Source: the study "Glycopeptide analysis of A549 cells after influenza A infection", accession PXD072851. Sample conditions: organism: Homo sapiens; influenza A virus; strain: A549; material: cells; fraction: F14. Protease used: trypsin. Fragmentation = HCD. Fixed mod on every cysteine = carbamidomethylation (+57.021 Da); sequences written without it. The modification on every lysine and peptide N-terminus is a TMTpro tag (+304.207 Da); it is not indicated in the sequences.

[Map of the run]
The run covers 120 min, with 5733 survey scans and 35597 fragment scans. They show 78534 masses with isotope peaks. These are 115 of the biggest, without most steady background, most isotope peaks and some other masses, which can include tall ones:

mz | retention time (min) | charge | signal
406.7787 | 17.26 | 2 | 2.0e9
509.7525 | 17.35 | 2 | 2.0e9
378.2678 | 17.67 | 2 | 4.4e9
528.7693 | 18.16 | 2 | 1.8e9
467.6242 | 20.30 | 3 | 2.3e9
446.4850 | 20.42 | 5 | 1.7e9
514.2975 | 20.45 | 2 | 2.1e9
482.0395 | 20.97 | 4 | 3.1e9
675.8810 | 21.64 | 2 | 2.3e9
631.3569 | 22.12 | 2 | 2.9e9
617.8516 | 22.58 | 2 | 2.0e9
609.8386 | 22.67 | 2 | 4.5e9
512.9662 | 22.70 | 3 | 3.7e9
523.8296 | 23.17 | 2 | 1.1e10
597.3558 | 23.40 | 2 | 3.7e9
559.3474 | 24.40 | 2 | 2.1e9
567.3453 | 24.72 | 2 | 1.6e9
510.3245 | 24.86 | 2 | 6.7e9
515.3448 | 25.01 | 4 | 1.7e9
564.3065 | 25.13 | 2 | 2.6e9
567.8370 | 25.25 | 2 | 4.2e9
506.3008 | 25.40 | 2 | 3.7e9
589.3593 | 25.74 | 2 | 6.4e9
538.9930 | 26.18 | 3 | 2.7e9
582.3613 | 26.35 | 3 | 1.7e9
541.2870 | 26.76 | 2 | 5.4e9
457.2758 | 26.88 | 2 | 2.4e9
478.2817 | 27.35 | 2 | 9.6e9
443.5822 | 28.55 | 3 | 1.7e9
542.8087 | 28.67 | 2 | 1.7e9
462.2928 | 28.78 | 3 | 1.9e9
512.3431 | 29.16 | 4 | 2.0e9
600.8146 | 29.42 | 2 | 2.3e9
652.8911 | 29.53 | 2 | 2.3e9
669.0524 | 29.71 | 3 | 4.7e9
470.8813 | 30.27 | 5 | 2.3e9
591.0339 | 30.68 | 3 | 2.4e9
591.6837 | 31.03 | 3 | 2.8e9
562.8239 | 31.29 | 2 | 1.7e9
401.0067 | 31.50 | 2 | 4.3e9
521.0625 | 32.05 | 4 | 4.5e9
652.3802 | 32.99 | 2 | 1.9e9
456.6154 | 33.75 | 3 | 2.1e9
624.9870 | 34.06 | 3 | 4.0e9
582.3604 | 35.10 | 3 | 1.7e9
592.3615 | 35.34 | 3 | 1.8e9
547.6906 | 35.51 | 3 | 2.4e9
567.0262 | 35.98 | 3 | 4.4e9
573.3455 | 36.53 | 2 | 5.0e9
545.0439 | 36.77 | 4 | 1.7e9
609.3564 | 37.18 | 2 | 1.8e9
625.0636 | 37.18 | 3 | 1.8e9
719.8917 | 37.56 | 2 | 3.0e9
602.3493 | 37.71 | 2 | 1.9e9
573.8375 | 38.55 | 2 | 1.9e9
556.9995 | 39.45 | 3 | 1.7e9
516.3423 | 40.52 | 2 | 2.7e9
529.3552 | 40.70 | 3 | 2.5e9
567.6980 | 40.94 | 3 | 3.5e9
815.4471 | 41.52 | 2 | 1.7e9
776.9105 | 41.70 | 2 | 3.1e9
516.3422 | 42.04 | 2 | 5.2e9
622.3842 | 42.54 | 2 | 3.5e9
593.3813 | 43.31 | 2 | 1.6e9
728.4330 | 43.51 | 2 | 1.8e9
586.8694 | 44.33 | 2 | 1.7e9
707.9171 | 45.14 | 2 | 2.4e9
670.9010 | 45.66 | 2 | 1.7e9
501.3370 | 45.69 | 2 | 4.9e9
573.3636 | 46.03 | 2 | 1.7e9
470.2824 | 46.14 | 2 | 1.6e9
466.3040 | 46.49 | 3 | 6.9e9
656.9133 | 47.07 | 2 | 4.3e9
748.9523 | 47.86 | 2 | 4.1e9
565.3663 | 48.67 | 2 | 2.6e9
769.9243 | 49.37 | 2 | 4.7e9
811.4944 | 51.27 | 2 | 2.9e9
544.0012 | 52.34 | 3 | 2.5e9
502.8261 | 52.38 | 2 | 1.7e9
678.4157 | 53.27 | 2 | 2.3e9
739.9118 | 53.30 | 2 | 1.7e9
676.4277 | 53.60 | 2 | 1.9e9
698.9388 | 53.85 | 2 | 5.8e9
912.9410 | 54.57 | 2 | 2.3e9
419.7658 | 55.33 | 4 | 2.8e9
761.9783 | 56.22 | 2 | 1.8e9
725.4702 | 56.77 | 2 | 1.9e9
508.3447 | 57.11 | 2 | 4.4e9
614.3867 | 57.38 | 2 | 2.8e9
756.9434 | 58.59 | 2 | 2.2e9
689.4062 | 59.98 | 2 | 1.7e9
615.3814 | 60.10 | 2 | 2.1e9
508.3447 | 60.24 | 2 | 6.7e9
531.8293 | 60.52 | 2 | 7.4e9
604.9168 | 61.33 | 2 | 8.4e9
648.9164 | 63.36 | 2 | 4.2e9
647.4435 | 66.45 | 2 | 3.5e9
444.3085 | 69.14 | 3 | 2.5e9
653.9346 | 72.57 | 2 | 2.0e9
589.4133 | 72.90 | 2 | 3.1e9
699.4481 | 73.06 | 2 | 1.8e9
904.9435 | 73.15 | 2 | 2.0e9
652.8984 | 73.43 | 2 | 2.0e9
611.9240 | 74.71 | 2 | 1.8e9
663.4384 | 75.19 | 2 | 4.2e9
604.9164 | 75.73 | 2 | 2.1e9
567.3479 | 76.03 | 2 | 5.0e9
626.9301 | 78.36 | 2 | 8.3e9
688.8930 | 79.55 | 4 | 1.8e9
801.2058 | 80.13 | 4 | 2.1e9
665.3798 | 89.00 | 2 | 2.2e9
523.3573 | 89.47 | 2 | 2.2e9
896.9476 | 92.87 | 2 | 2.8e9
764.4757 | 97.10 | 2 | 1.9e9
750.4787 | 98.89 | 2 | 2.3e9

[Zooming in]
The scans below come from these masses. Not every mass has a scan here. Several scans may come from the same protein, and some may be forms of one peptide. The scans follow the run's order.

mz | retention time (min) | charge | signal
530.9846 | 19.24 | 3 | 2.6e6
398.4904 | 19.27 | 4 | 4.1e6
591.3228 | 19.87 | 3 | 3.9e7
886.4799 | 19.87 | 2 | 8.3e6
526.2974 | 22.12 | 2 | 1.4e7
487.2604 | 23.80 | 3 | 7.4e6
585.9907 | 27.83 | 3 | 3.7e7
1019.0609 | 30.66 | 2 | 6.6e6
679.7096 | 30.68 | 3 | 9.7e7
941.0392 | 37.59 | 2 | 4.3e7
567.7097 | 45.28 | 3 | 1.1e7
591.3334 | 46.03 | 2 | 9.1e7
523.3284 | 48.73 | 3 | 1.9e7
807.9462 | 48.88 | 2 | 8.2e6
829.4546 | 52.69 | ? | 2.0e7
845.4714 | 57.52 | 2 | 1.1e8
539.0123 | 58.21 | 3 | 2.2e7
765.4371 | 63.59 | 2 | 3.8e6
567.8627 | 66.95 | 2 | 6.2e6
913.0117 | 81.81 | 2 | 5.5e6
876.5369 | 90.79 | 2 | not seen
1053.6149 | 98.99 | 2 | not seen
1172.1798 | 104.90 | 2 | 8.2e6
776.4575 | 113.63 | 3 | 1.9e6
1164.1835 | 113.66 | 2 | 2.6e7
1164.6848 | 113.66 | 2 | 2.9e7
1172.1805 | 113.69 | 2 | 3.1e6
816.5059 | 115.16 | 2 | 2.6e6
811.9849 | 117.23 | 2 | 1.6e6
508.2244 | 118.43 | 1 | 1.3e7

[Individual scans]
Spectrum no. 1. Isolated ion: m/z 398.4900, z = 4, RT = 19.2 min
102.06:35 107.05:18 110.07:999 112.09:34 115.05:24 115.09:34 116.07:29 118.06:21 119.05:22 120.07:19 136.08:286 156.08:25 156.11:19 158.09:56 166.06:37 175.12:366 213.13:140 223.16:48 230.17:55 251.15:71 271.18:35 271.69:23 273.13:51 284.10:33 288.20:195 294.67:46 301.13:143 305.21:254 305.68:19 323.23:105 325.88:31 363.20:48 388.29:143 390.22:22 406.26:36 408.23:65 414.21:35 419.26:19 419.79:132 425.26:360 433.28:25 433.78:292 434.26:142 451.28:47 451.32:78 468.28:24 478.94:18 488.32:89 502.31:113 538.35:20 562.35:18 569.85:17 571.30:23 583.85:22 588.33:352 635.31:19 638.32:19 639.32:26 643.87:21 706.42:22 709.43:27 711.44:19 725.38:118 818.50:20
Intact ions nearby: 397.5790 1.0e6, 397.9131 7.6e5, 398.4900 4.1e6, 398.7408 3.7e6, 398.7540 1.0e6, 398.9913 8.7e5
Top candidate: EKHYHLR [0.99]
Protein: ATP-dependent RNA helicase DDX24 (DDX24, Q9GZR7)
Assignments: 175.12 is y1, 288.20 is y2, 425.26 is y3, 213.13 is y3(2+), 588.33 is y4, 294.67 is y4(2+), 725.38 is y5, 363.20 is y5(2+), 434.26 is b1, 433.78 is b2(2+), 502.31 is b3(2+), 583.85 is b4(2+), 158.09 is y1-NH3, 271.18 is y2-NH3, 408.23 is y3-NH3, 571.30 is y4-NH3, 406.26 is a1, 223.16 is internal HL-CO, 251.15 is internal HL, 273.13 is internal HY-CO, 301.13 is internal HY, 414.21 is internal YHL, 102.06 is immonium E, 110.07 is immonium H, 112.09 is immonium R-NH3, 136.08 is immonium Y, 305.21 is cleaved tag

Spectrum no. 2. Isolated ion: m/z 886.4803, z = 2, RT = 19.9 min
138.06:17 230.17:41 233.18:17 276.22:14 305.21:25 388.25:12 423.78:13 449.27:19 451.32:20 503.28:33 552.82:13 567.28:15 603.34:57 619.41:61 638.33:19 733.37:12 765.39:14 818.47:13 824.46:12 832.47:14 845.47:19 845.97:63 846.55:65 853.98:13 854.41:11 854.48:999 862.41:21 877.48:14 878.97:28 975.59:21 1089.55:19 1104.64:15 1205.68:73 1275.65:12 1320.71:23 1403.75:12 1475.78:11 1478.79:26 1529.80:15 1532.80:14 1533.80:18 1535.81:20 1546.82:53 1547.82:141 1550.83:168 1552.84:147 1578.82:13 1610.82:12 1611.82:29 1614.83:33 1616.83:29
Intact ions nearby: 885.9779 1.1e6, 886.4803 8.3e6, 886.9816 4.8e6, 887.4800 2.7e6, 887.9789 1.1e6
Top candidate: M(+15.99)DTEEARPAK [0.99]
Protein: RNA-binding protein PNO1 (PNO1, Q9NRX1)
Assignments: 451.32 is y1, 619.41 is y3, 846.55 is y5, 423.78 is y5(2+), 975.59 is y6, 1104.64 is y7, 552.82 is y7(2+), 1205.68 is y8, 603.34 is y8(2+), 1320.71 is y9, 567.28 is b2, 503.28 is b2-CH4SO, 733.37 is b4-CH4SO, 862.41 is b5-CH4SO, 1089.55 is b7-CH4SO, 854.48 is precursor-CH4SO(2+), 877.48 is precursor-H2O(2+), 305.21 is cleaved tag

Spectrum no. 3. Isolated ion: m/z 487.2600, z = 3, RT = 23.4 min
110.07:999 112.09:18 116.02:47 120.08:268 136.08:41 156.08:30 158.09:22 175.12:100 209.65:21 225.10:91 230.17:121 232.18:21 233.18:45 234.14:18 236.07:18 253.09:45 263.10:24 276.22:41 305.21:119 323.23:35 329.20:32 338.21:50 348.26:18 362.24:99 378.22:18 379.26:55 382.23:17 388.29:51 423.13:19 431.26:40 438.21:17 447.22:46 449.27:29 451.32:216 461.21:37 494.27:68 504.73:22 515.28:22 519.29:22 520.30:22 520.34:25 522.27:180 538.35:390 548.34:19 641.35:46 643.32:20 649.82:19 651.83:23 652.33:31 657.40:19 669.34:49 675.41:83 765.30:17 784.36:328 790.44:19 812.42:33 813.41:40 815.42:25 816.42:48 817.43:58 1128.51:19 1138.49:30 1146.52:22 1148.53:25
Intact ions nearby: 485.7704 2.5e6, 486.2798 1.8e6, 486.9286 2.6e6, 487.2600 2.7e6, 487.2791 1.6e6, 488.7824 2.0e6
Top candidate: GCFDHSK isolated at M+1 [0.99]
Protein: Surfeit locus protein 1 (SURF1, Q15526)
Assignments: 451.32 is y1, 538.35 is y2, 675.41 is y3, 338.21 is y3(2+), 790.44 is y4, 362.24 is b1, 522.27 is b2, 669.34 is b3, 784.36 is b4, 461.21 is b5(2+), 504.73 is b6(2+), 520.34 is y2-H2O, 657.40 is y3-H2O, 329.20 is y3-H2O(2+), 494.27 is a2, 641.35 is a3, 225.10 is internal HS, 253.09 is internal DH, 263.10 is internal FD, 423.13 is internal CFD, 110.07 is immonium H, 120.08 is immonium F, 305.21 is cleaved tag

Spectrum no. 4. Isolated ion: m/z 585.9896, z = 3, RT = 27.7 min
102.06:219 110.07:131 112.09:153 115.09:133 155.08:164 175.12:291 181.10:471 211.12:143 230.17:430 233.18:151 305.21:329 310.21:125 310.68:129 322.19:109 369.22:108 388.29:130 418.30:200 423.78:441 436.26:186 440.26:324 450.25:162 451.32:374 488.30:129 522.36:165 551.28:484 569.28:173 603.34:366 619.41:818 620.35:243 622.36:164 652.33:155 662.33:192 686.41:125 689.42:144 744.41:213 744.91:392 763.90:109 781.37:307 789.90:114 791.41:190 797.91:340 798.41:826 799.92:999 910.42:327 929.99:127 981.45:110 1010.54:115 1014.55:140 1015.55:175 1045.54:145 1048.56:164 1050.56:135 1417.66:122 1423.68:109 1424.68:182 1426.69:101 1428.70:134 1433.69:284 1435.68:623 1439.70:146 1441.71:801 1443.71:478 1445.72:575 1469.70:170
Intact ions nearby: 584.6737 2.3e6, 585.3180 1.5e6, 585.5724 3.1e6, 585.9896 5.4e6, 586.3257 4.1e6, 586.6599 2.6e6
Relative to scan 2, this peptide measures about 16.00 Da lighter. Shared peaks include scan 2's y1, y3, y5(2+) and y8(2+). Shifted by that mass: that scan's b2 to 551.28.
Top candidate: MDTEEARPAK [0.99]
Protein: RNA-binding protein PNO1 (PNO1, Q9NRX1)
Assignments: 451.32 is y1, 522.36 is y2, 619.41 is y3, 310.21 is y3(2+), 423.78 is y5(2+), 488.30 is y6(2+), 603.34 is y8(2+), 436.26 is b1, 551.28 is b2, 652.33 is b3, 781.37 is b4, 910.42 is b5, 981.45 is b6, 569.28 is b7(2+), 102.06 is immonium E, 112.09 is immonium R-NH3, 305.21 is cleaved tag

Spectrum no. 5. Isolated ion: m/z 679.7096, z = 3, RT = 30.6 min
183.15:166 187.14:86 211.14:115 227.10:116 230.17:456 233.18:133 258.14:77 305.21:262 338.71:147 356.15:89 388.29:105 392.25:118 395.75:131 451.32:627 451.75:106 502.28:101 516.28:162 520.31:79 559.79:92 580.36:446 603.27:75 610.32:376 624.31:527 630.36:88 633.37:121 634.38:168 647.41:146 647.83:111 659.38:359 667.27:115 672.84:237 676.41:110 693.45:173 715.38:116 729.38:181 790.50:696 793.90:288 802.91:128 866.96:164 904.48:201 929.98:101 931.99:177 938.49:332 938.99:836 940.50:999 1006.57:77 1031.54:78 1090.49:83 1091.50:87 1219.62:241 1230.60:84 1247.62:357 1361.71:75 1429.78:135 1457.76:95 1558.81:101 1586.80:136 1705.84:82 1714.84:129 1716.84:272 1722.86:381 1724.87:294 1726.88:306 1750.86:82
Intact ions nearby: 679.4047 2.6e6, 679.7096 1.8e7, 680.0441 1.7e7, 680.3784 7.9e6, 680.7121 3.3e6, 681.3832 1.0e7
Top candidate: SQRPEESEPLEK [0.99]
Protein: 5'-nucleotidase domain-containing protein 1 (NT5DC1, Q5TFE4)
Assignments: 451.32 is y1, 580.36 is y2, 693.45 is y3, 790.50 is y4, 395.75 is y4(2+), 1006.57 is y6, 1361.71 is y9, 392.25 is b1, 520.31 is b2, 676.41 is b3, 338.71 is b3(2+), 451.75 is b5(2+), 1031.54 is b6, 516.28 is b6(2+), 559.79 is b7(2+), 1247.62 is b8, 624.31 is b8(2+), 672.84 is b9(2+), 1457.76 is b10, 729.38 is b10(2+), 1586.80 is b11, 793.90 is b11(2+), 659.38 is b3-NH3, 1230.60 is b8-NH3, 1219.62 is a8, 1558.81 is a11, 356.15 is internal PEE, 305.21 is cleaved tag

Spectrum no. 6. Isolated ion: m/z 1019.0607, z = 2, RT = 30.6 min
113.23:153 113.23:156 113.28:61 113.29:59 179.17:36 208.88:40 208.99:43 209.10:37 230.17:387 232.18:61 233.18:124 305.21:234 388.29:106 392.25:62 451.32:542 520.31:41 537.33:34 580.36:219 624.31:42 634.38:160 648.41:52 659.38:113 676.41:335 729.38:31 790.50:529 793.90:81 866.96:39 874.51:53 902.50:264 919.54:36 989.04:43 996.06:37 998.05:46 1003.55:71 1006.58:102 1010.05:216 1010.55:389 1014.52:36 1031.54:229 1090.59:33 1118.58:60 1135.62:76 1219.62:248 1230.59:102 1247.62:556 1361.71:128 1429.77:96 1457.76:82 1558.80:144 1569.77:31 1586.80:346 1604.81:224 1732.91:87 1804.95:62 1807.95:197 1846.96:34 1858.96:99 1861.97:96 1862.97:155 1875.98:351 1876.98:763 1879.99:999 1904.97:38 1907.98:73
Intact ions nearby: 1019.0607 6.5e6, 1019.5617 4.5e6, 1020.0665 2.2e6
Same neutral mass as scan 5, at another charge and at about the same time. Shared peaks include that scan's b10(2+), b11, b11(2+), y1, y2, y4, y6 and y9.
Top candidate: SQRPEESEPLEK [0.99]
Protein: 5'-nucleotidase domain-containing protein 1 (NT5DC1, Q5TFE4)
Assignments: 451.32 is y1, 580.36 is y2, 790.50 is y4, 919.54 is y5, 1006.58 is y6, 1135.62 is y7, 1361.71 is y9, 392.25 is b1, 520.31 is b2, 676.41 is b3, 902.50 is b5, 1031.54 is b6, 1118.58 is b7, 1247.62 is b8, 624.31 is b8(2+), 1457.76 is b10, 729.38 is b10(2+), 1586.80 is b11, 793.90 is b11(2+), 659.38 is b3-NH3, 1014.52 is b6-NH3, 1230.59 is b8-NH3, 1569.77 is b11-NH3, 648.41 is a3, 874.51 is a5, 1003.55 is a6, 1090.59 is a7, 1219.62 is a8, 1429.77 is a10, 1558.80 is a11, 1010.05 is precursor-H2O(2+), 1010.55 is precursor-NH3(2+), 305.21 is cleaved tag

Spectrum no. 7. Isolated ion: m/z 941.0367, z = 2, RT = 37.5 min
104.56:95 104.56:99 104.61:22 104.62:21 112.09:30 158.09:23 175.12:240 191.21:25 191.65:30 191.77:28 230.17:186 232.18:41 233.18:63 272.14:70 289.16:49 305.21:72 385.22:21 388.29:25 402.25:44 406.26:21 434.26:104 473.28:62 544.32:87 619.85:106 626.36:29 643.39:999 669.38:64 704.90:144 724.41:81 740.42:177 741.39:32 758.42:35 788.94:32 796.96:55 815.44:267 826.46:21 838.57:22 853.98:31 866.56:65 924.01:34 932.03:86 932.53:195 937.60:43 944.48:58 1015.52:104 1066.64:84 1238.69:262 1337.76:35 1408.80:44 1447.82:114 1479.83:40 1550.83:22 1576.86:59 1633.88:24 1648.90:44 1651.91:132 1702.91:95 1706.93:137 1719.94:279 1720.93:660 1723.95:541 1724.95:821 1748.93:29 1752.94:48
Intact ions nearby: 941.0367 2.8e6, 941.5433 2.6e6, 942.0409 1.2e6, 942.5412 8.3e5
Top candidate: EKAEGDVAALNR [0.99]
Protein: Tropomyosin alpha-4 chain (TPM4, P67936)
Assignments: 175.12 is y1, 289.16 is y2, 402.25 is y3, 473.28 is y4, 544.32 is y5, 643.39 is y6, 758.42 is y7, 815.44 is y8, 944.48 is y9, 1015.52 is y10, 1447.82 is y11, 724.41 is y11(2+), 434.26 is b1, 866.56 is b2, 937.60 is b3, 1066.64 is b4, 1238.69 is b6, 619.85 is b6(2+), 1337.76 is b7, 669.38 is b7(2+), 1408.80 is b8, 704.90 is b8(2+), 1479.83 is b9, 740.42 is b9(2+), 796.96 is b10(2+), 853.98 is b11(2+), 158.09 is y1-NH3, 272.14 is y2-NH3, 385.22 is y3-NH3, 626.36 is y6-NH3, 741.39 is y7-NH3, 406.26 is a1, 838.57 is a2, 932.03 is precursor-H2O(2+), 932.53 is precursor-NH3(2+), 112.09 is immonium R-NH3, 305.21 is cleaved tag

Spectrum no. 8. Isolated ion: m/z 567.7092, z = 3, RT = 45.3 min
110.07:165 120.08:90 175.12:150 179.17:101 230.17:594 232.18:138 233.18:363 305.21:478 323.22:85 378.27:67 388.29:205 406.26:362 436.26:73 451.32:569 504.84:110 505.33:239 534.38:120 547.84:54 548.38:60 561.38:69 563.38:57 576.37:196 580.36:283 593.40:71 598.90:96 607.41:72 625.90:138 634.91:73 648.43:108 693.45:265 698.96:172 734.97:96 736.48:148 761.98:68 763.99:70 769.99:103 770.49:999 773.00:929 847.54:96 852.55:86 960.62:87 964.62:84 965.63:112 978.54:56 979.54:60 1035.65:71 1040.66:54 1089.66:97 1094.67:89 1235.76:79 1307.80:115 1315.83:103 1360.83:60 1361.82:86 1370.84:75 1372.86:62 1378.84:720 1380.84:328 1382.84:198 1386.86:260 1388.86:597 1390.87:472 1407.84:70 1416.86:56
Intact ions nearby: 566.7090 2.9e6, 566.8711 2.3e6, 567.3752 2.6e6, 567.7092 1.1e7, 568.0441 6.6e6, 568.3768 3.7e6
Top candidate: TVAKLEK [0.99]
Protein: Tropomyosin alpha-4 chain (TPM4, P67936)
Assignments: 451.32 is y1, 580.36 is y2, 693.45 is y3, 563.38 is y4(2+), 598.90 is y5(2+), 648.43 is y6(2+), 406.26 is b1, 505.33 is b2, 576.37 is b3, 504.84 is b4(2+), 561.38 is b5(2+), 625.90 is b6(2+), 378.27 is a1, 548.38 is a3, 305.21 is cleaved tag

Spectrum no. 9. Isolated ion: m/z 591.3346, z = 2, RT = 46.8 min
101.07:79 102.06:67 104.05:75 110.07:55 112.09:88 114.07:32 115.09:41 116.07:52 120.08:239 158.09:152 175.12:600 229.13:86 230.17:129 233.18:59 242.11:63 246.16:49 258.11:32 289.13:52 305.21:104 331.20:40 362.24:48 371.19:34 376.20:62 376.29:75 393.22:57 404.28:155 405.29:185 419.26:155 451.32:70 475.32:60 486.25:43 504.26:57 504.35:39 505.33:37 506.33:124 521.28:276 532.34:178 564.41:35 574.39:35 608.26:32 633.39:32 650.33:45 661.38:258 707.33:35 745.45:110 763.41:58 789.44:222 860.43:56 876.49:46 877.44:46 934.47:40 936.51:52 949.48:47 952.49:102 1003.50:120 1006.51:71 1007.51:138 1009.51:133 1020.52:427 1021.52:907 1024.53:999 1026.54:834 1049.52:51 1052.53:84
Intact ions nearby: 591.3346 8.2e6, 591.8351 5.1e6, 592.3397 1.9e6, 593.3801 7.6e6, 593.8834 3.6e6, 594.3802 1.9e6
Top candidate: NLEQFAR [0.99]
Protein: ATP-dependent RNA helicase DDX24 (DDX24, Q9GZR7)
Assignments: 175.12 is y1, 246.16 is y2, 393.22 is y3, 521.28 is y4, 650.33 is y5, 763.41 is y6, 419.26 is b1, 532.34 is b2, 661.38 is b3, 789.44 is b4, 936.51 is b5, 158.09 is y1-NH3, 229.13 is y2-NH3, 376.20 is y3-NH3, 504.26 is y4-NH3, 504.35 is a2, 633.39 is a3, 371.19 is internal LEQ, 101.07 is immonium Q, 102.06 is immonium E, 112.09 is immonium R-NH3, 120.08 is immonium F, 305.21 is cleaved tag

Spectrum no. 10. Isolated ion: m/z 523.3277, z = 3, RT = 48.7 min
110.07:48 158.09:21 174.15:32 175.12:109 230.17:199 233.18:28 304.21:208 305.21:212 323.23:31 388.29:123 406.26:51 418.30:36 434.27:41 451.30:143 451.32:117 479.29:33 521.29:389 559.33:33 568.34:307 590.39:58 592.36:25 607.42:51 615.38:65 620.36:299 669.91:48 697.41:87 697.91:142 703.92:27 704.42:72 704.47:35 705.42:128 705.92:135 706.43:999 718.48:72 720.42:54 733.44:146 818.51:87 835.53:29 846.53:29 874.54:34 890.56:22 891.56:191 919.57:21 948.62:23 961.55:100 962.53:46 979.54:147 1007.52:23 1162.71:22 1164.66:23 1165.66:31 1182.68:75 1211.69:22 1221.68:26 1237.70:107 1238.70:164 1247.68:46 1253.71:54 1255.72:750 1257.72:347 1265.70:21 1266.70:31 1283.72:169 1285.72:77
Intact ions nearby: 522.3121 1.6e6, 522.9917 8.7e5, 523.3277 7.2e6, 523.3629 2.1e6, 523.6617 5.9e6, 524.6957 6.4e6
Top candidate: TDVILDRK [0.99]
Protein: Normal mucosa of esophagus-specific gene 1 protein (NMES1, Q9C002)
Assignments: 451.32 is y1, 607.42 is y2, 304.21 is y2(2+), 835.53 is y4, 948.62 is y5, 1162.71 is y7, 406.26 is b1, 521.29 is b2, 620.36 is b3, 733.44 is b4, 846.53 is b5, 961.55 is b6, 559.33 is b7(2+), 590.39 is y2-NH3, 705.42 is y3-NH3, 818.51 is y4-NH3, 592.36 is a3, 305.21 is cleaved tag

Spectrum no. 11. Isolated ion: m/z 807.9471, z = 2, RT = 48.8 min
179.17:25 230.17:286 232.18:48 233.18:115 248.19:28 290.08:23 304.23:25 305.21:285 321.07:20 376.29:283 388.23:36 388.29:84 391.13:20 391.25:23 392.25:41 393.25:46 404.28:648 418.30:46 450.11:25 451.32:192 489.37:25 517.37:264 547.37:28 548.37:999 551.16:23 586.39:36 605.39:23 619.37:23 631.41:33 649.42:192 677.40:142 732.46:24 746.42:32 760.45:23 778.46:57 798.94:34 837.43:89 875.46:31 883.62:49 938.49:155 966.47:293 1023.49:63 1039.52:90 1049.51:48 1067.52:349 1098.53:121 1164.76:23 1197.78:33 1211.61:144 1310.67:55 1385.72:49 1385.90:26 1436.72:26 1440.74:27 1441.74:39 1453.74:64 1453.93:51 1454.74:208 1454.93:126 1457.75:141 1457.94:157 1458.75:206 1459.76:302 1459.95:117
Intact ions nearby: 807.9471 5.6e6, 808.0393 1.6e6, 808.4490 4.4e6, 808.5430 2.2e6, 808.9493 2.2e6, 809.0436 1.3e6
Top candidate: VLCCETPK [0.99]
Protein: Mucin-5AC (MUC5AC, P98088)
Assignments: 451.32 is y1, 548.37 is y2, 649.42 is y3, 778.46 is y4, 938.49 is y5, 1098.53 is y6, 1211.61 is y7, 404.28 is b1, 517.37 is b2, 677.40 is b3, 837.43 is b4, 966.47 is b5, 1067.52 is b6, 631.41 is y3-H2O, 760.45 is y4-H2O, 1049.51 is b6-H2O, 376.29 is a1, 489.37 is a2, 1039.52 is a6, 798.94 is precursor-H2O(2+), 290.08 is internal CE, 321.07 is internal CC, 391.13 is internal CET, 450.11 is internal CCE, 551.16 is internal CCET, 305.21 is cleaved tag

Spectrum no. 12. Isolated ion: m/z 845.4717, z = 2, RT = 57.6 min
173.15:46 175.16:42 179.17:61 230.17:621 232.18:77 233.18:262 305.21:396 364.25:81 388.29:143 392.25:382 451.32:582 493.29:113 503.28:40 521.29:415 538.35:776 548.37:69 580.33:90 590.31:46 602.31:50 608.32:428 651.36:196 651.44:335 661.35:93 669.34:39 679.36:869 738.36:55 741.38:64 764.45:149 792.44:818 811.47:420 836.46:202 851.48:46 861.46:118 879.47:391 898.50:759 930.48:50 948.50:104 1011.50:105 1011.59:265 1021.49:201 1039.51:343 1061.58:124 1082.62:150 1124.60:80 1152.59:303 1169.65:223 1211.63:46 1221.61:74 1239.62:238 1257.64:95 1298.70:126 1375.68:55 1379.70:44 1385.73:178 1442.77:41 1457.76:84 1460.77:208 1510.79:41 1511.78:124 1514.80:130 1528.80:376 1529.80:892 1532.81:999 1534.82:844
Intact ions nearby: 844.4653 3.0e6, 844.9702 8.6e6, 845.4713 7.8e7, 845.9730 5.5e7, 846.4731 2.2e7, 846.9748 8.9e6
Top candidate: SESALSCLSK [0.99]
Protein: ATP-dependent RNA helicase DDX24 (DDX24, Q9GZR7)
Assignments: 451.32 is y1, 538.35 is y2, 651.44 is y3, 811.47 is y4, 898.50 is y5, 1011.59 is y6, 1082.62 is y7, 1169.65 is y8, 1298.70 is y9, 392.25 is b1, 521.29 is b2, 608.32 is b3, 679.36 is b4, 792.44 is b5, 879.47 is b6, 1039.51 is b7, 1152.59 is b8, 1239.62 is b9, 503.28 is b2-H2O, 590.31 is b3-H2O, 661.35 is b4-H2O, 861.46 is b6-H2O, 1021.49 is b7-H2O, 1221.61 is b9-H2O, 364.25 is a1, 493.29 is a2, 580.33 is a3, 651.36 is a4, 764.45 is a5, 851.48 is a6, 1011.50 is a7, 1124.60 is a8, 1211.63 is a9, 836.46 is precursor-H2O(2+), 305.21 is cleaved tag

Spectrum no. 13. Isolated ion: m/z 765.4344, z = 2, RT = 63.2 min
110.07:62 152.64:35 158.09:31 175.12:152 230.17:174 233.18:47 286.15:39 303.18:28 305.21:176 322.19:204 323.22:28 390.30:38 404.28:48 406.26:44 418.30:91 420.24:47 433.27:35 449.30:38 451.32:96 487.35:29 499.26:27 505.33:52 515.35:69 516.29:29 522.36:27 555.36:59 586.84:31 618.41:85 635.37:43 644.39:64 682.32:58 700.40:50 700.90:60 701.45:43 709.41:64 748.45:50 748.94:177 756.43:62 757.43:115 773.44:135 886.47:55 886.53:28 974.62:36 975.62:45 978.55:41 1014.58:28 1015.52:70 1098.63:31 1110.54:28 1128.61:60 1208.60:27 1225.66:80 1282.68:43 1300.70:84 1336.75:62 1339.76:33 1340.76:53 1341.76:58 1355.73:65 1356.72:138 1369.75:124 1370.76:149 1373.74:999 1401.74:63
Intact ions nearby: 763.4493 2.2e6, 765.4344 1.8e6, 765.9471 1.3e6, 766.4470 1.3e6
Top candidate: PIEELQNVQR [0.99]
Protein: Normal mucosa of esophagus-specific gene 1 protein (NMES1, Q9C002)
Assignments: 175.12 is y1, 303.18 is y2, 516.29 is y4, 757.43 is y6, 886.47 is y7, 1015.52 is y8, 515.35 is b2, 644.39 is b3, 773.44 is b4, 886.53 is b5, 1014.58 is b6, 1128.61 is b7, 1355.73 is b9, 158.09 is y1-NH3, 286.15 is y2-NH3, 499.26 is y4-NH3, 487.35 is a2, 756.43 is precursor-H2O(2+), 305.21 is cleaved tag

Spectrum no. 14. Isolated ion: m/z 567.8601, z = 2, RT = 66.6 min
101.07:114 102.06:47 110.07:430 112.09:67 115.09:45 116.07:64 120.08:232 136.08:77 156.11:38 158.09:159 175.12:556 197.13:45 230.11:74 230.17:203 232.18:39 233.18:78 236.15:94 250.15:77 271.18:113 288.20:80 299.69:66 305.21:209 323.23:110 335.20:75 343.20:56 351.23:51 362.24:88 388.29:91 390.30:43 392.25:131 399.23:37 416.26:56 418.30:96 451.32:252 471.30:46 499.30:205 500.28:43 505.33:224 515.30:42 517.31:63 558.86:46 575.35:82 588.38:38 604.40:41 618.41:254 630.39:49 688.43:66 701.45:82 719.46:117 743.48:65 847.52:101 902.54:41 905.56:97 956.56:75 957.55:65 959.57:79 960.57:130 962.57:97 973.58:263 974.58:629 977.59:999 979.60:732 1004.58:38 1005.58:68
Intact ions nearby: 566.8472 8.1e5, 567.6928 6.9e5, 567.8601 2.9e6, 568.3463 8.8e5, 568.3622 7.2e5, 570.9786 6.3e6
Top candidate: SLLTQLR [0.99]
Protein: 2-aminoethanethiol dioxygenase (ADO, Q96SZ5)
Assignments: 175.12 is y1, 288.20 is y2, 416.26 is y3, 517.31 is y4, 630.39 is y5, 743.48 is y6, 392.25 is b1, 505.33 is b2, 618.41 is b3, 719.46 is b4, 847.52 is b5, 158.09 is y1-NH3, 271.18 is y2-NH3, 399.23 is y3-NH3, 499.30 is y4-H2O, 500.28 is y4-NH3, 250.15 is y4-H2O(2+), 701.45 is b4-H2O, 558.86 is precursor-H2O(2+), 343.20 is internal LTQ, 101.07 is immonium Q, 112.09 is immonium R-NH3, 305.21 is cleaved tag

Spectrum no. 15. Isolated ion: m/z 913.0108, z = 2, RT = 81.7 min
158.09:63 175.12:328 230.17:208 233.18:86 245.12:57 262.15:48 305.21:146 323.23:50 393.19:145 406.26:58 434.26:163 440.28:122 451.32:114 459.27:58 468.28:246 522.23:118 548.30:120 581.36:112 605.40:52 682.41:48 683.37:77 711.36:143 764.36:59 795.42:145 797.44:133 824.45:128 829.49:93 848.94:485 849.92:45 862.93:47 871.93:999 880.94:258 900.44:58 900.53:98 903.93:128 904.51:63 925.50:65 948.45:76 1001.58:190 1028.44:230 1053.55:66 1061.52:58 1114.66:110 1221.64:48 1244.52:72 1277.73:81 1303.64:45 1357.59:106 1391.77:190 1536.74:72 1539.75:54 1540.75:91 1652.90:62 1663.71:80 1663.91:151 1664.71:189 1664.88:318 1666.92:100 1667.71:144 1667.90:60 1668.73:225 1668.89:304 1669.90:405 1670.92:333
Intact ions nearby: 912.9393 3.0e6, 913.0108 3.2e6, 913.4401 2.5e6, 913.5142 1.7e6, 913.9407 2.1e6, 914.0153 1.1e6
Top candidate: ENYLTAGLTVGQVR [0.99]
Protein: Plakophilin-2 (PKP2, Q99959)
Assignments: 175.12 is y1, 459.27 is y4, 829.49 is y8, 900.53 is y9, 1001.58 is y10, 1114.66 is y11, 1277.73 is y12, 1391.77 is y13, 434.26 is b1, 548.30 is b2, 711.36 is b3, 824.45 is b4, 925.50 is b5, 1053.55 is b7, 158.09 is y1-NH3, 406.26 is a1, 683.37 is a3, 305.21 is cleaved tag

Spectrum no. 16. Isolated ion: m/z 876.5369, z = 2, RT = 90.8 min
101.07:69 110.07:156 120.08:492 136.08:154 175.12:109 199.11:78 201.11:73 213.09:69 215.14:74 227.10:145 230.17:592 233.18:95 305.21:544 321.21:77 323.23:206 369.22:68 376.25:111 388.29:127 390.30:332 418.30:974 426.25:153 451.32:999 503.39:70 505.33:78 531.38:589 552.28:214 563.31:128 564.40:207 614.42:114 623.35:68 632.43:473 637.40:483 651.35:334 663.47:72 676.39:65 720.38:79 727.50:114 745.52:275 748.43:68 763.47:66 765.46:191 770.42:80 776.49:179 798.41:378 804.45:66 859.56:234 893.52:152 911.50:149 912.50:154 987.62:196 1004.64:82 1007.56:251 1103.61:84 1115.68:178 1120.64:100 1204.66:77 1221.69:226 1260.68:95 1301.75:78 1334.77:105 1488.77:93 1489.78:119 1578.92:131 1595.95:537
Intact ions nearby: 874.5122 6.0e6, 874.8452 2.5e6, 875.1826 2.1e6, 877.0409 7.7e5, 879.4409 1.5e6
Top candidate: LITINQQWK [0.99]
Protein: Normal mucosa of esophagus-specific gene 1 protein (NMES1, Q9C002)
Assignments: 451.32 is y1, 637.40 is y2, 765.46 is y3, 893.52 is y4, 1007.56 is y5, 1120.64 is y6, 1221.69 is y7, 1334.77 is y8, 418.30 is b1, 531.38 is b2, 632.43 is b3, 745.52 is b4, 859.56 is b5, 987.62 is b6, 1115.68 is b7, 1301.75 is b8, 748.43 is y3-NH3, 1103.61 is y6-NH3, 1204.66 is y7-NH3, 614.42 is b3-H2O, 727.50 is b4-H2O, 390.30 is a1, 503.39 is a2, 215.14 is internal IT, 101.07 is immonium Q, 305.21 is cleaved tag

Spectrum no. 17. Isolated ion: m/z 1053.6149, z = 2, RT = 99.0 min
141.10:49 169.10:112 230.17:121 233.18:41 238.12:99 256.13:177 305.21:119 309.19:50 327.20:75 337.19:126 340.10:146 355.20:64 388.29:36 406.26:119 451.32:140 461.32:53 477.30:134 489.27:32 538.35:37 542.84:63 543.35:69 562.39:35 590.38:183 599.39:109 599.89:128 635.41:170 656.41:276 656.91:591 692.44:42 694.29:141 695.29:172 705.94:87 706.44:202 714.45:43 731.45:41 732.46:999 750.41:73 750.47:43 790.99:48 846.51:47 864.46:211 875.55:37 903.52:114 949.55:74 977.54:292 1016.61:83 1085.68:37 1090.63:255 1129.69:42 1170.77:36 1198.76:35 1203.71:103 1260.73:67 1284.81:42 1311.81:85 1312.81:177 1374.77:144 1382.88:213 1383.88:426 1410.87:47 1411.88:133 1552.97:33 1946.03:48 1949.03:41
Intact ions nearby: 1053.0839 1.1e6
Top candidate: TAICNLILGNPPSK [0.99]
Protein: RNA-binding protein PNO1 (PNO1, Q9NRX1)
Assignments: 451.32 is y1, 538.35 is y2, 635.41 is y3, 732.46 is y4, 846.51 is y5, 903.52 is y6, 1016.61 is y7, 1129.69 is y8, 406.26 is b1, 477.30 is b2, 590.38 is b3, 750.41 is b4, 864.46 is b5, 977.54 is b6, 1090.63 is b7, 1203.71 is b8, 1260.73 is b9, 1374.77 is b10, 714.45 is y4-H2O, 562.39 is a3, 949.55 is a6, 305.21 is cleaved tag

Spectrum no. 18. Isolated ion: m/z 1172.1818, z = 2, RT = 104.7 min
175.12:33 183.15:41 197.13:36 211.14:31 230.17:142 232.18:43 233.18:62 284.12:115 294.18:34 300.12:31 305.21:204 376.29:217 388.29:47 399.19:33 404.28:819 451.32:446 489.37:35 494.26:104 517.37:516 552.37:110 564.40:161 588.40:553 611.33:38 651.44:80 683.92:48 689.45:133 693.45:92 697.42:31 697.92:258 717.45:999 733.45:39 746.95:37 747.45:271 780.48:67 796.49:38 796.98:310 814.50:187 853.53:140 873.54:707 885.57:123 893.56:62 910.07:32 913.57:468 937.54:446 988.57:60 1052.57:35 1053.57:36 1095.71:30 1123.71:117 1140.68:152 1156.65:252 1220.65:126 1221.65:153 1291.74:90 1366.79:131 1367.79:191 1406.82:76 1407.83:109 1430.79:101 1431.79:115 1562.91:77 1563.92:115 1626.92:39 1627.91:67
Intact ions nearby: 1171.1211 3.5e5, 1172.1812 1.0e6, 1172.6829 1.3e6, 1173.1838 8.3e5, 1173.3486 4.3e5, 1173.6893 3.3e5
Top candidate: VLAEPVPLPADPM(+15.99)ELK [0.99]
Protein: Surfeit locus protein 1 (SURF1, Q15526)
Assignments: 451.32 is y1, 564.40 is y2, 693.45 is y3, 937.54 is y5, 1052.57 is y6, 1220.65 is y8, 1430.79 is y10, 1626.92 is y12, 404.28 is b1, 517.37 is b2, 588.40 is b3, 717.45 is b4, 814.50 is b5, 913.57 is b6, 1123.71 is b8, 1406.82 is b11, 873.54 is y5-CH4SO, 988.57 is y6-CH4SO, 1156.65 is y8-CH4SO, 1366.79 is y10-CH4SO, 1562.91 is y12-CH4SO, 796.49 is b5-H2O, 376.29 is a1, 489.37 is a2, 689.45 is a4, 885.57 is a6, 1095.71 is a8, 183.15 is internal PL-CO, 197.13 is internal PV, 211.14 is internal PL, 284.12 is internal PAD, 294.18 is internal PVP, 494.26 is internal PLPAD, 305.21 is cleaved tag, 1053.57 is y6 13C, 1221.65 is y8 13C, 1367.79 is y10-CH4SO 13C, 1407.83 is b11 13C, 1431.79 is y10 13C, 1563.92 is y12-CH4SO 13C, 1627.91 is y12 13C

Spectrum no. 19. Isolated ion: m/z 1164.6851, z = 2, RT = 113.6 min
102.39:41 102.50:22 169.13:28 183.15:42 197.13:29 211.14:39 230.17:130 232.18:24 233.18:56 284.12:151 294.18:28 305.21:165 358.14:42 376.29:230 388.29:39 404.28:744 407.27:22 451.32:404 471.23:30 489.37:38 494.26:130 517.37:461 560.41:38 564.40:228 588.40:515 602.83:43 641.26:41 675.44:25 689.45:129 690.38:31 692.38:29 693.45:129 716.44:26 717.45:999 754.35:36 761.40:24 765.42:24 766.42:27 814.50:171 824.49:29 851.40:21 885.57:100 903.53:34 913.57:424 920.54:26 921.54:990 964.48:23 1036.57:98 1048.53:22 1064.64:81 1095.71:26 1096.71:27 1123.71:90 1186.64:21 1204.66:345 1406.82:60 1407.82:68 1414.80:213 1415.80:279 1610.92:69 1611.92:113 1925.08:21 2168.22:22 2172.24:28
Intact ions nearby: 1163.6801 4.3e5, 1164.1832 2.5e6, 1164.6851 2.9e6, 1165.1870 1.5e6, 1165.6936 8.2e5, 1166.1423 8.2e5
Top candidate: VLAEPVPLPADPMELK isolated at M+1 [0.99]
Protein: Surfeit locus protein 1 (SURF1, Q15526)
Assignments: 451.32 is y1, 564.40 is y2, 693.45 is y3, 824.49 is y4, 921.54 is y5, 1036.57 is y6, 1204.66 is y8, 602.83 is y8(2+), 1414.80 is y10, 1610.92 is y12, 404.28 is b1, 517.37 is b2, 588.40 is b3, 717.45 is b4, 814.50 is b5, 913.57 is b6, 1123.71 is b8, 1406.82 is b11, 675.44 is y3-H2O, 903.53 is y5-H2O, 1186.64 is y8-H2O, 376.29 is a1, 489.37 is a2, 560.41 is a3, 689.45 is a4, 885.57 is a6, 1095.71 is a8, 169.13 is internal PV-CO, 183.15 is internal PL-CO, 197.13 is internal PV, 211.14 is internal PL, 284.12 is internal PAD, 294.18 is internal PVP, 358.14 is internal PME, 407.27 is internal PVPL, 471.23 is internal PMEL, 494.26 is internal PLPAD, 641.26 is internal PADPME, 305.21 is cleaved tag, 1096.71 is a8 13C, 1407.82 is b11 13C, 1415.80 is y10 13C, 1611.92 is y12 13C

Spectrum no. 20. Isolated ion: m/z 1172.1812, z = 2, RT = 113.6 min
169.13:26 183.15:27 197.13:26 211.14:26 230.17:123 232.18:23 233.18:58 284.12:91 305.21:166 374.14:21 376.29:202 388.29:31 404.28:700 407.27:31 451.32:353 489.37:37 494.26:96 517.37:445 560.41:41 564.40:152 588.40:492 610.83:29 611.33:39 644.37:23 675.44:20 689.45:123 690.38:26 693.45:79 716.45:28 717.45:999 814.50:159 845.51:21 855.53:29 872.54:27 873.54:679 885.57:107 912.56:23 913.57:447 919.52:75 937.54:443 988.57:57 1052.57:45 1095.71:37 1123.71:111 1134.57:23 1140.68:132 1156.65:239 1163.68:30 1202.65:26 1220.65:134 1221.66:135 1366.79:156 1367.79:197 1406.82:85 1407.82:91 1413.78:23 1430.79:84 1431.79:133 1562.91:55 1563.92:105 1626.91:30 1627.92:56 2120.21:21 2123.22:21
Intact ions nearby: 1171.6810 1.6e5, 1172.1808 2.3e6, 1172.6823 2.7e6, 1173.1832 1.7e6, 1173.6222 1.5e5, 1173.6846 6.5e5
Same precursor as scan 18, but 9 min later. Recurring here: scan 18's y1, y2, y3, y5, y6, y8, y10 and y12.
Top candidate: VLAEPVPLPADPM(+15.99)ELK [0.99]
Protein: Surfeit locus protein 1 (SURF1, Q15526)
Assignments: 451.32 is y1, 564.40 is y2, 693.45 is y3, 937.54 is y5, 1052.57 is y6, 1220.65 is y8, 610.83 is y8(2+), 1430.79 is y10, 1626.91 is y12, 404.28 is b1, 517.37 is b2, 588.40 is b3, 717.45 is b4, 814.50 is b5, 913.57 is b6, 1123.71 is b8, 1406.82 is b11, 675.44 is y3-H2O, 873.54 is y5-CH4SO, 919.52 is y5-H2O, 988.57 is y6-CH4SO, 1156.65 is y8-CH4SO, 1202.65 is y8-H2O, 1366.79 is y10-CH4SO, 1562.91 is y12-CH4SO, 376.29 is a1, 489.37 is a2, 560.41 is a3, 689.45 is a4, 885.57 is a6, 1095.71 is a8, 169.13 is internal PV-CO, 183.15 is internal PL-CO, 197.13 is internal PV, 211.14 is internal PL, 284.12 is internal PAD, 374.14 is internal PM(+15.99)E, 407.27 is internal PVPL, 494.26 is internal PLPAD, 305.21 is cleaved tag, 611.33 is y8(2+) 13C, 1221.66 is y8 13C, 1367.79 is y10-CH4SO 13C, 1407.82 is b11 13C, 1431.79 is y10 13C, 1627.92 is y12 13C

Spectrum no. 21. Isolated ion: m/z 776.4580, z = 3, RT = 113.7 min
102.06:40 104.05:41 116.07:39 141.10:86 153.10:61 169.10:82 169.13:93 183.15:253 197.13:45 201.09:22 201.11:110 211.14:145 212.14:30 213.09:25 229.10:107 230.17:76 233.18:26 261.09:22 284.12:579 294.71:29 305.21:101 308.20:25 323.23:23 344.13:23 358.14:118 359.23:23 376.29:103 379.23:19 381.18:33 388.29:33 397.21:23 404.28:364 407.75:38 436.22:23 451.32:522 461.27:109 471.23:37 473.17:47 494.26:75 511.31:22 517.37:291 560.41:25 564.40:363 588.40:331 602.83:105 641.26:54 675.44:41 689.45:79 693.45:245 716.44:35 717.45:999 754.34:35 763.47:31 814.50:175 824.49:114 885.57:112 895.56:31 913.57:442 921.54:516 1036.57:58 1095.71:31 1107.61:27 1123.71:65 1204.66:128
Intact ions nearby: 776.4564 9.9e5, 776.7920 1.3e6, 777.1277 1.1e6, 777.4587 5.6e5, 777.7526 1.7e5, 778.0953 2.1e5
Compared with scan 20, the neutral mass is about 16.00 Da lighter. Shared peaks include scan 20's b3, b4, b5, b6, b8, y1, y2 and y3. Moved by the same mass, divided by the ion's charge: that scan's y5 to 921.54, y6 to 1036.57, y8 to 1204.66, y8(2+) to 602.83.
Top candidate: VLAEPVPLPADPMELK [0.99]
Protein: Surfeit locus protein 1 (SURF1, Q15526)
Assignments: 451.32 is y1, 564.40 is y2, 693.45 is y3, 824.49 is y4, 921.54 is y5, 461.27 is y5(2+), 1036.57 is y6, 1107.61 is y7, 1204.66 is y8, 602.83 is y8(2+), 404.28 is b1, 517.37 is b2, 588.40 is b3, 717.45 is b4, 814.50 is b5, 913.57 is b6, 1123.71 is b8, 675.44 is y3-H2O, 895.56 is b6-H2O, 376.29 is a1, 560.41 is a3, 689.45 is a4, 885.57 is a6, 1095.71 is a8, 141.10 is internal PA-CO, 169.10 is internal PA, 169.13 is internal PV-CO, 183.15 is internal PL-CO, 197.13 is internal PV, 201.09 is internal AE, 201.11 is internal PM-CO, 211.14 is internal PL, 213.09 is internal DP, 229.10 is internal PM, 261.09 is internal ME, 284.12 is internal PAD, 308.20 is internal PLP, 344.13 is internal DPM, 358.14 is internal PME, 379.23 is internal PLPA, 381.18 is internal PADP, 397.21 is internal AEPV, 471.23 is internal PMEL, 473.17 is internal DPME, 494.26 is internal PLPAD, 641.26 is internal PADPME, 102.06 is immonium E, 104.05 is immonium M, 305.21 is cleaved tag

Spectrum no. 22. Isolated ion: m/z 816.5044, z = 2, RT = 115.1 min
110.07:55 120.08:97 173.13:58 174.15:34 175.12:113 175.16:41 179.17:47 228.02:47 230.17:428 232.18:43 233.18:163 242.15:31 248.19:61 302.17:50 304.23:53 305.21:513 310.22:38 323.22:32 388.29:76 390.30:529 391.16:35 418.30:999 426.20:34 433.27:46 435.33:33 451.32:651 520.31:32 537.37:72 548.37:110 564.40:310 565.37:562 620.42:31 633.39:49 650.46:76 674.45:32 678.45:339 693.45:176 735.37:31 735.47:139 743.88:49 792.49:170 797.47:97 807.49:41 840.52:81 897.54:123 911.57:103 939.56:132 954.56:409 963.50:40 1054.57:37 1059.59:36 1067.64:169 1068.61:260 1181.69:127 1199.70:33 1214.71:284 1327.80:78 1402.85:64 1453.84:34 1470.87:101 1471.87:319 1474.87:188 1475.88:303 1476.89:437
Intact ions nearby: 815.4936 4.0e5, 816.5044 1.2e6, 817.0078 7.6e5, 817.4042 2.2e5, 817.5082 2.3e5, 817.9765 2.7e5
Top candidate: IFLGGFELK [0.99]
Protein: Mucin-5AC (MUC5AC, P98088)
Assignments: 451.32 is y1, 564.40 is y2, 693.45 is y3, 840.52 is y4, 897.54 is y5, 954.56 is y6, 1067.64 is y7, 1214.71 is y8, 418.30 is b1, 565.37 is b2, 678.45 is b3, 735.47 is b4, 792.49 is b5, 939.56 is b6, 1068.61 is b7, 1181.69 is b8, 390.30 is a1, 537.37 is a2, 650.46 is a3, 911.57 is a6, 807.49 is precursor-H2O(2+), 391.16 is internal GGFE, 120.08 is immonium F, 305.21 is cleaved tag

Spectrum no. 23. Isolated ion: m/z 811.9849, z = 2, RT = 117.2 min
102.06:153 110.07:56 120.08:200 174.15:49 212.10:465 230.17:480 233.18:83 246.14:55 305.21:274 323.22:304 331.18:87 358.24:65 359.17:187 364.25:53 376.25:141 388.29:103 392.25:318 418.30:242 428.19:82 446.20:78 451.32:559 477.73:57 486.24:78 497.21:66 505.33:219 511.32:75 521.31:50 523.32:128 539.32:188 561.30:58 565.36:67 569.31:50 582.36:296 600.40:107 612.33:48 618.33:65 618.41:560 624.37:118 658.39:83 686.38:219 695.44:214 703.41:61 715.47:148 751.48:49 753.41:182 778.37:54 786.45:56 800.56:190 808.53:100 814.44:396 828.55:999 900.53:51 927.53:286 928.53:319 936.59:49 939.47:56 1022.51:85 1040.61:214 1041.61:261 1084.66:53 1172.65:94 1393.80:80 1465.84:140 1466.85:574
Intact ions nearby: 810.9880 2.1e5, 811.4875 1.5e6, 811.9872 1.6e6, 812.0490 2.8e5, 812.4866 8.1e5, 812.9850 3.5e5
Top candidate: SFFQLLMK isolated at M+1 [0.99]
Protein: Normal mucosa of esophagus-specific gene 1 protein (NMES1, Q9C002)
Assignments: 451.32 is y1, 582.36 is y2, 695.44 is y3, 808.53 is y4, 936.59 is y5, 392.25 is b1, 539.32 is b2, 686.38 is b3, 814.44 is b4, 927.53 is b5, 1040.61 is b6, 521.31 is b2-H2O, 364.25 is a1, 511.32 is a2, 658.39 is a3, 786.45 is a4, 120.08 is immonium F, 305.21 is cleaved tag, 928.53 is b5 13C, 1041.61 is b6 13C

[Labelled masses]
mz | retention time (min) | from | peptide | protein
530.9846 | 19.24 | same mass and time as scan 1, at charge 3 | EKHYHLR | DDX24
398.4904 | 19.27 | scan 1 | EKHYHLR | DDX24
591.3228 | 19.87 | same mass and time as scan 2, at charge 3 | M(+15.99)DTEEARPAK | PNO1
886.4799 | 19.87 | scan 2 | M(+15.99)DTEEARPAK | PNO1
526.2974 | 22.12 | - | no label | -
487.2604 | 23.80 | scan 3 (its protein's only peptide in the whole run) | GCFDHSK isolated at M+1 | SURF1 (rests on one peptide)
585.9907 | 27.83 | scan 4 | MDTEEARPAK | PNO1
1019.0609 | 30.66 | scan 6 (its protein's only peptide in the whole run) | SQRPEESEPLEK | NT5DC1 (rests on one peptide)
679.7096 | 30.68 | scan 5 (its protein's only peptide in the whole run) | SQRPEESEPLEK | NT5DC1 (rests on one peptide)
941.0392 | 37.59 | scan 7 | EKAEGDVAALNR | TPM4
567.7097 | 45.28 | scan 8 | TVAKLEK | TPM4
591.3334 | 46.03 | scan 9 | NLEQFAR | DDX24
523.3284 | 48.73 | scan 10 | TDVILDRK | NMES1
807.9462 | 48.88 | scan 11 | VLCCETPK | MUC5AC
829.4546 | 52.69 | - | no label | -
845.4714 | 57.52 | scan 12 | SESALSCLSK | DDX24
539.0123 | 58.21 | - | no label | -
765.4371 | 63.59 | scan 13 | PIEELQNVQR | NMES1
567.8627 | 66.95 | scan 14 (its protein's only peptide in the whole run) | SLLTQLR | ADO (rests on one peptide)
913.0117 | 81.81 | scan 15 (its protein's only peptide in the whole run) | ENYLTAGLTVGQVR | PKP2 (rests on one peptide)
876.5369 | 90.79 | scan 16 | LITINQQWK | NMES1
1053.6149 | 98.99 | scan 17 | TAICNLILGNPPSK | PNO1
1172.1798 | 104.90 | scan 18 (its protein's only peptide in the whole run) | VLAEPVPLPADPM(+15.99)ELK | SURF1 (rests on one peptide)
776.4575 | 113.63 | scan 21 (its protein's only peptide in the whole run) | VLAEPVPLPADPMELK | SURF1 (rests on one peptide)
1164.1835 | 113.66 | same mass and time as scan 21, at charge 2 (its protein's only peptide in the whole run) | VLAEPVPLPADPMELK | SURF1 (rests on one peptide)
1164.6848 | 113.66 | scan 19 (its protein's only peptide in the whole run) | VLAEPVPLPADPMELK isolated at M+1 | SURF1 (rests on one peptide)
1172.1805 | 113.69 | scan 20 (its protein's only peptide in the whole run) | VLAEPVPLPADPM(+15.99)ELK | SURF1 (rests on one peptide)
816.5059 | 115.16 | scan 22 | IFLGGFELK | MUC5AC
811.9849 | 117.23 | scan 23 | SFFQLLMK isolated at M+1 | NMES1
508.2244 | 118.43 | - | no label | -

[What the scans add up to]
- Scans 1, 9 and 12: 3 peptides of ATP-dependent RNA helicase DDX24 (DDX24, Q9GZR7). These scans cover residues 454-460, 629-635 and 826-835 of its 859 residues.
- Scans 2, 4 and 17: 2 peptides of RNA-binding protein PNO1 (PNO1, Q9NRX1). These scans cover residues 47-56 and 223-236 of its 252 residues.
- Scans 3, 18, 19, 20 and 21: 2 peptides of Surfeit locus protein 1 (SURF1, Q15526). These scans cover residues 98-113 and 124-130 of its 300 residues.
- Scans 7 and 8: 2 peptides of Tropomyosin alpha-4 chain (TPM4, P67936). These scans cover residues 43-54 and 209-215 of its 248 residues.
- Scans 10, 13, 16 and 23: 4 peptides of Normal mucosa of esophagus-specific gene 1 protein (NMES1, Q9C002). These scans cover residues 2-9, 38-45 and 62-80 of its 83 residues.
- Scans 11 and 22: 2 peptides of Mucin-5AC (MUC5AC, P98088). These scans cover residues 966-974 and 2211-2218 of its 5654 residues.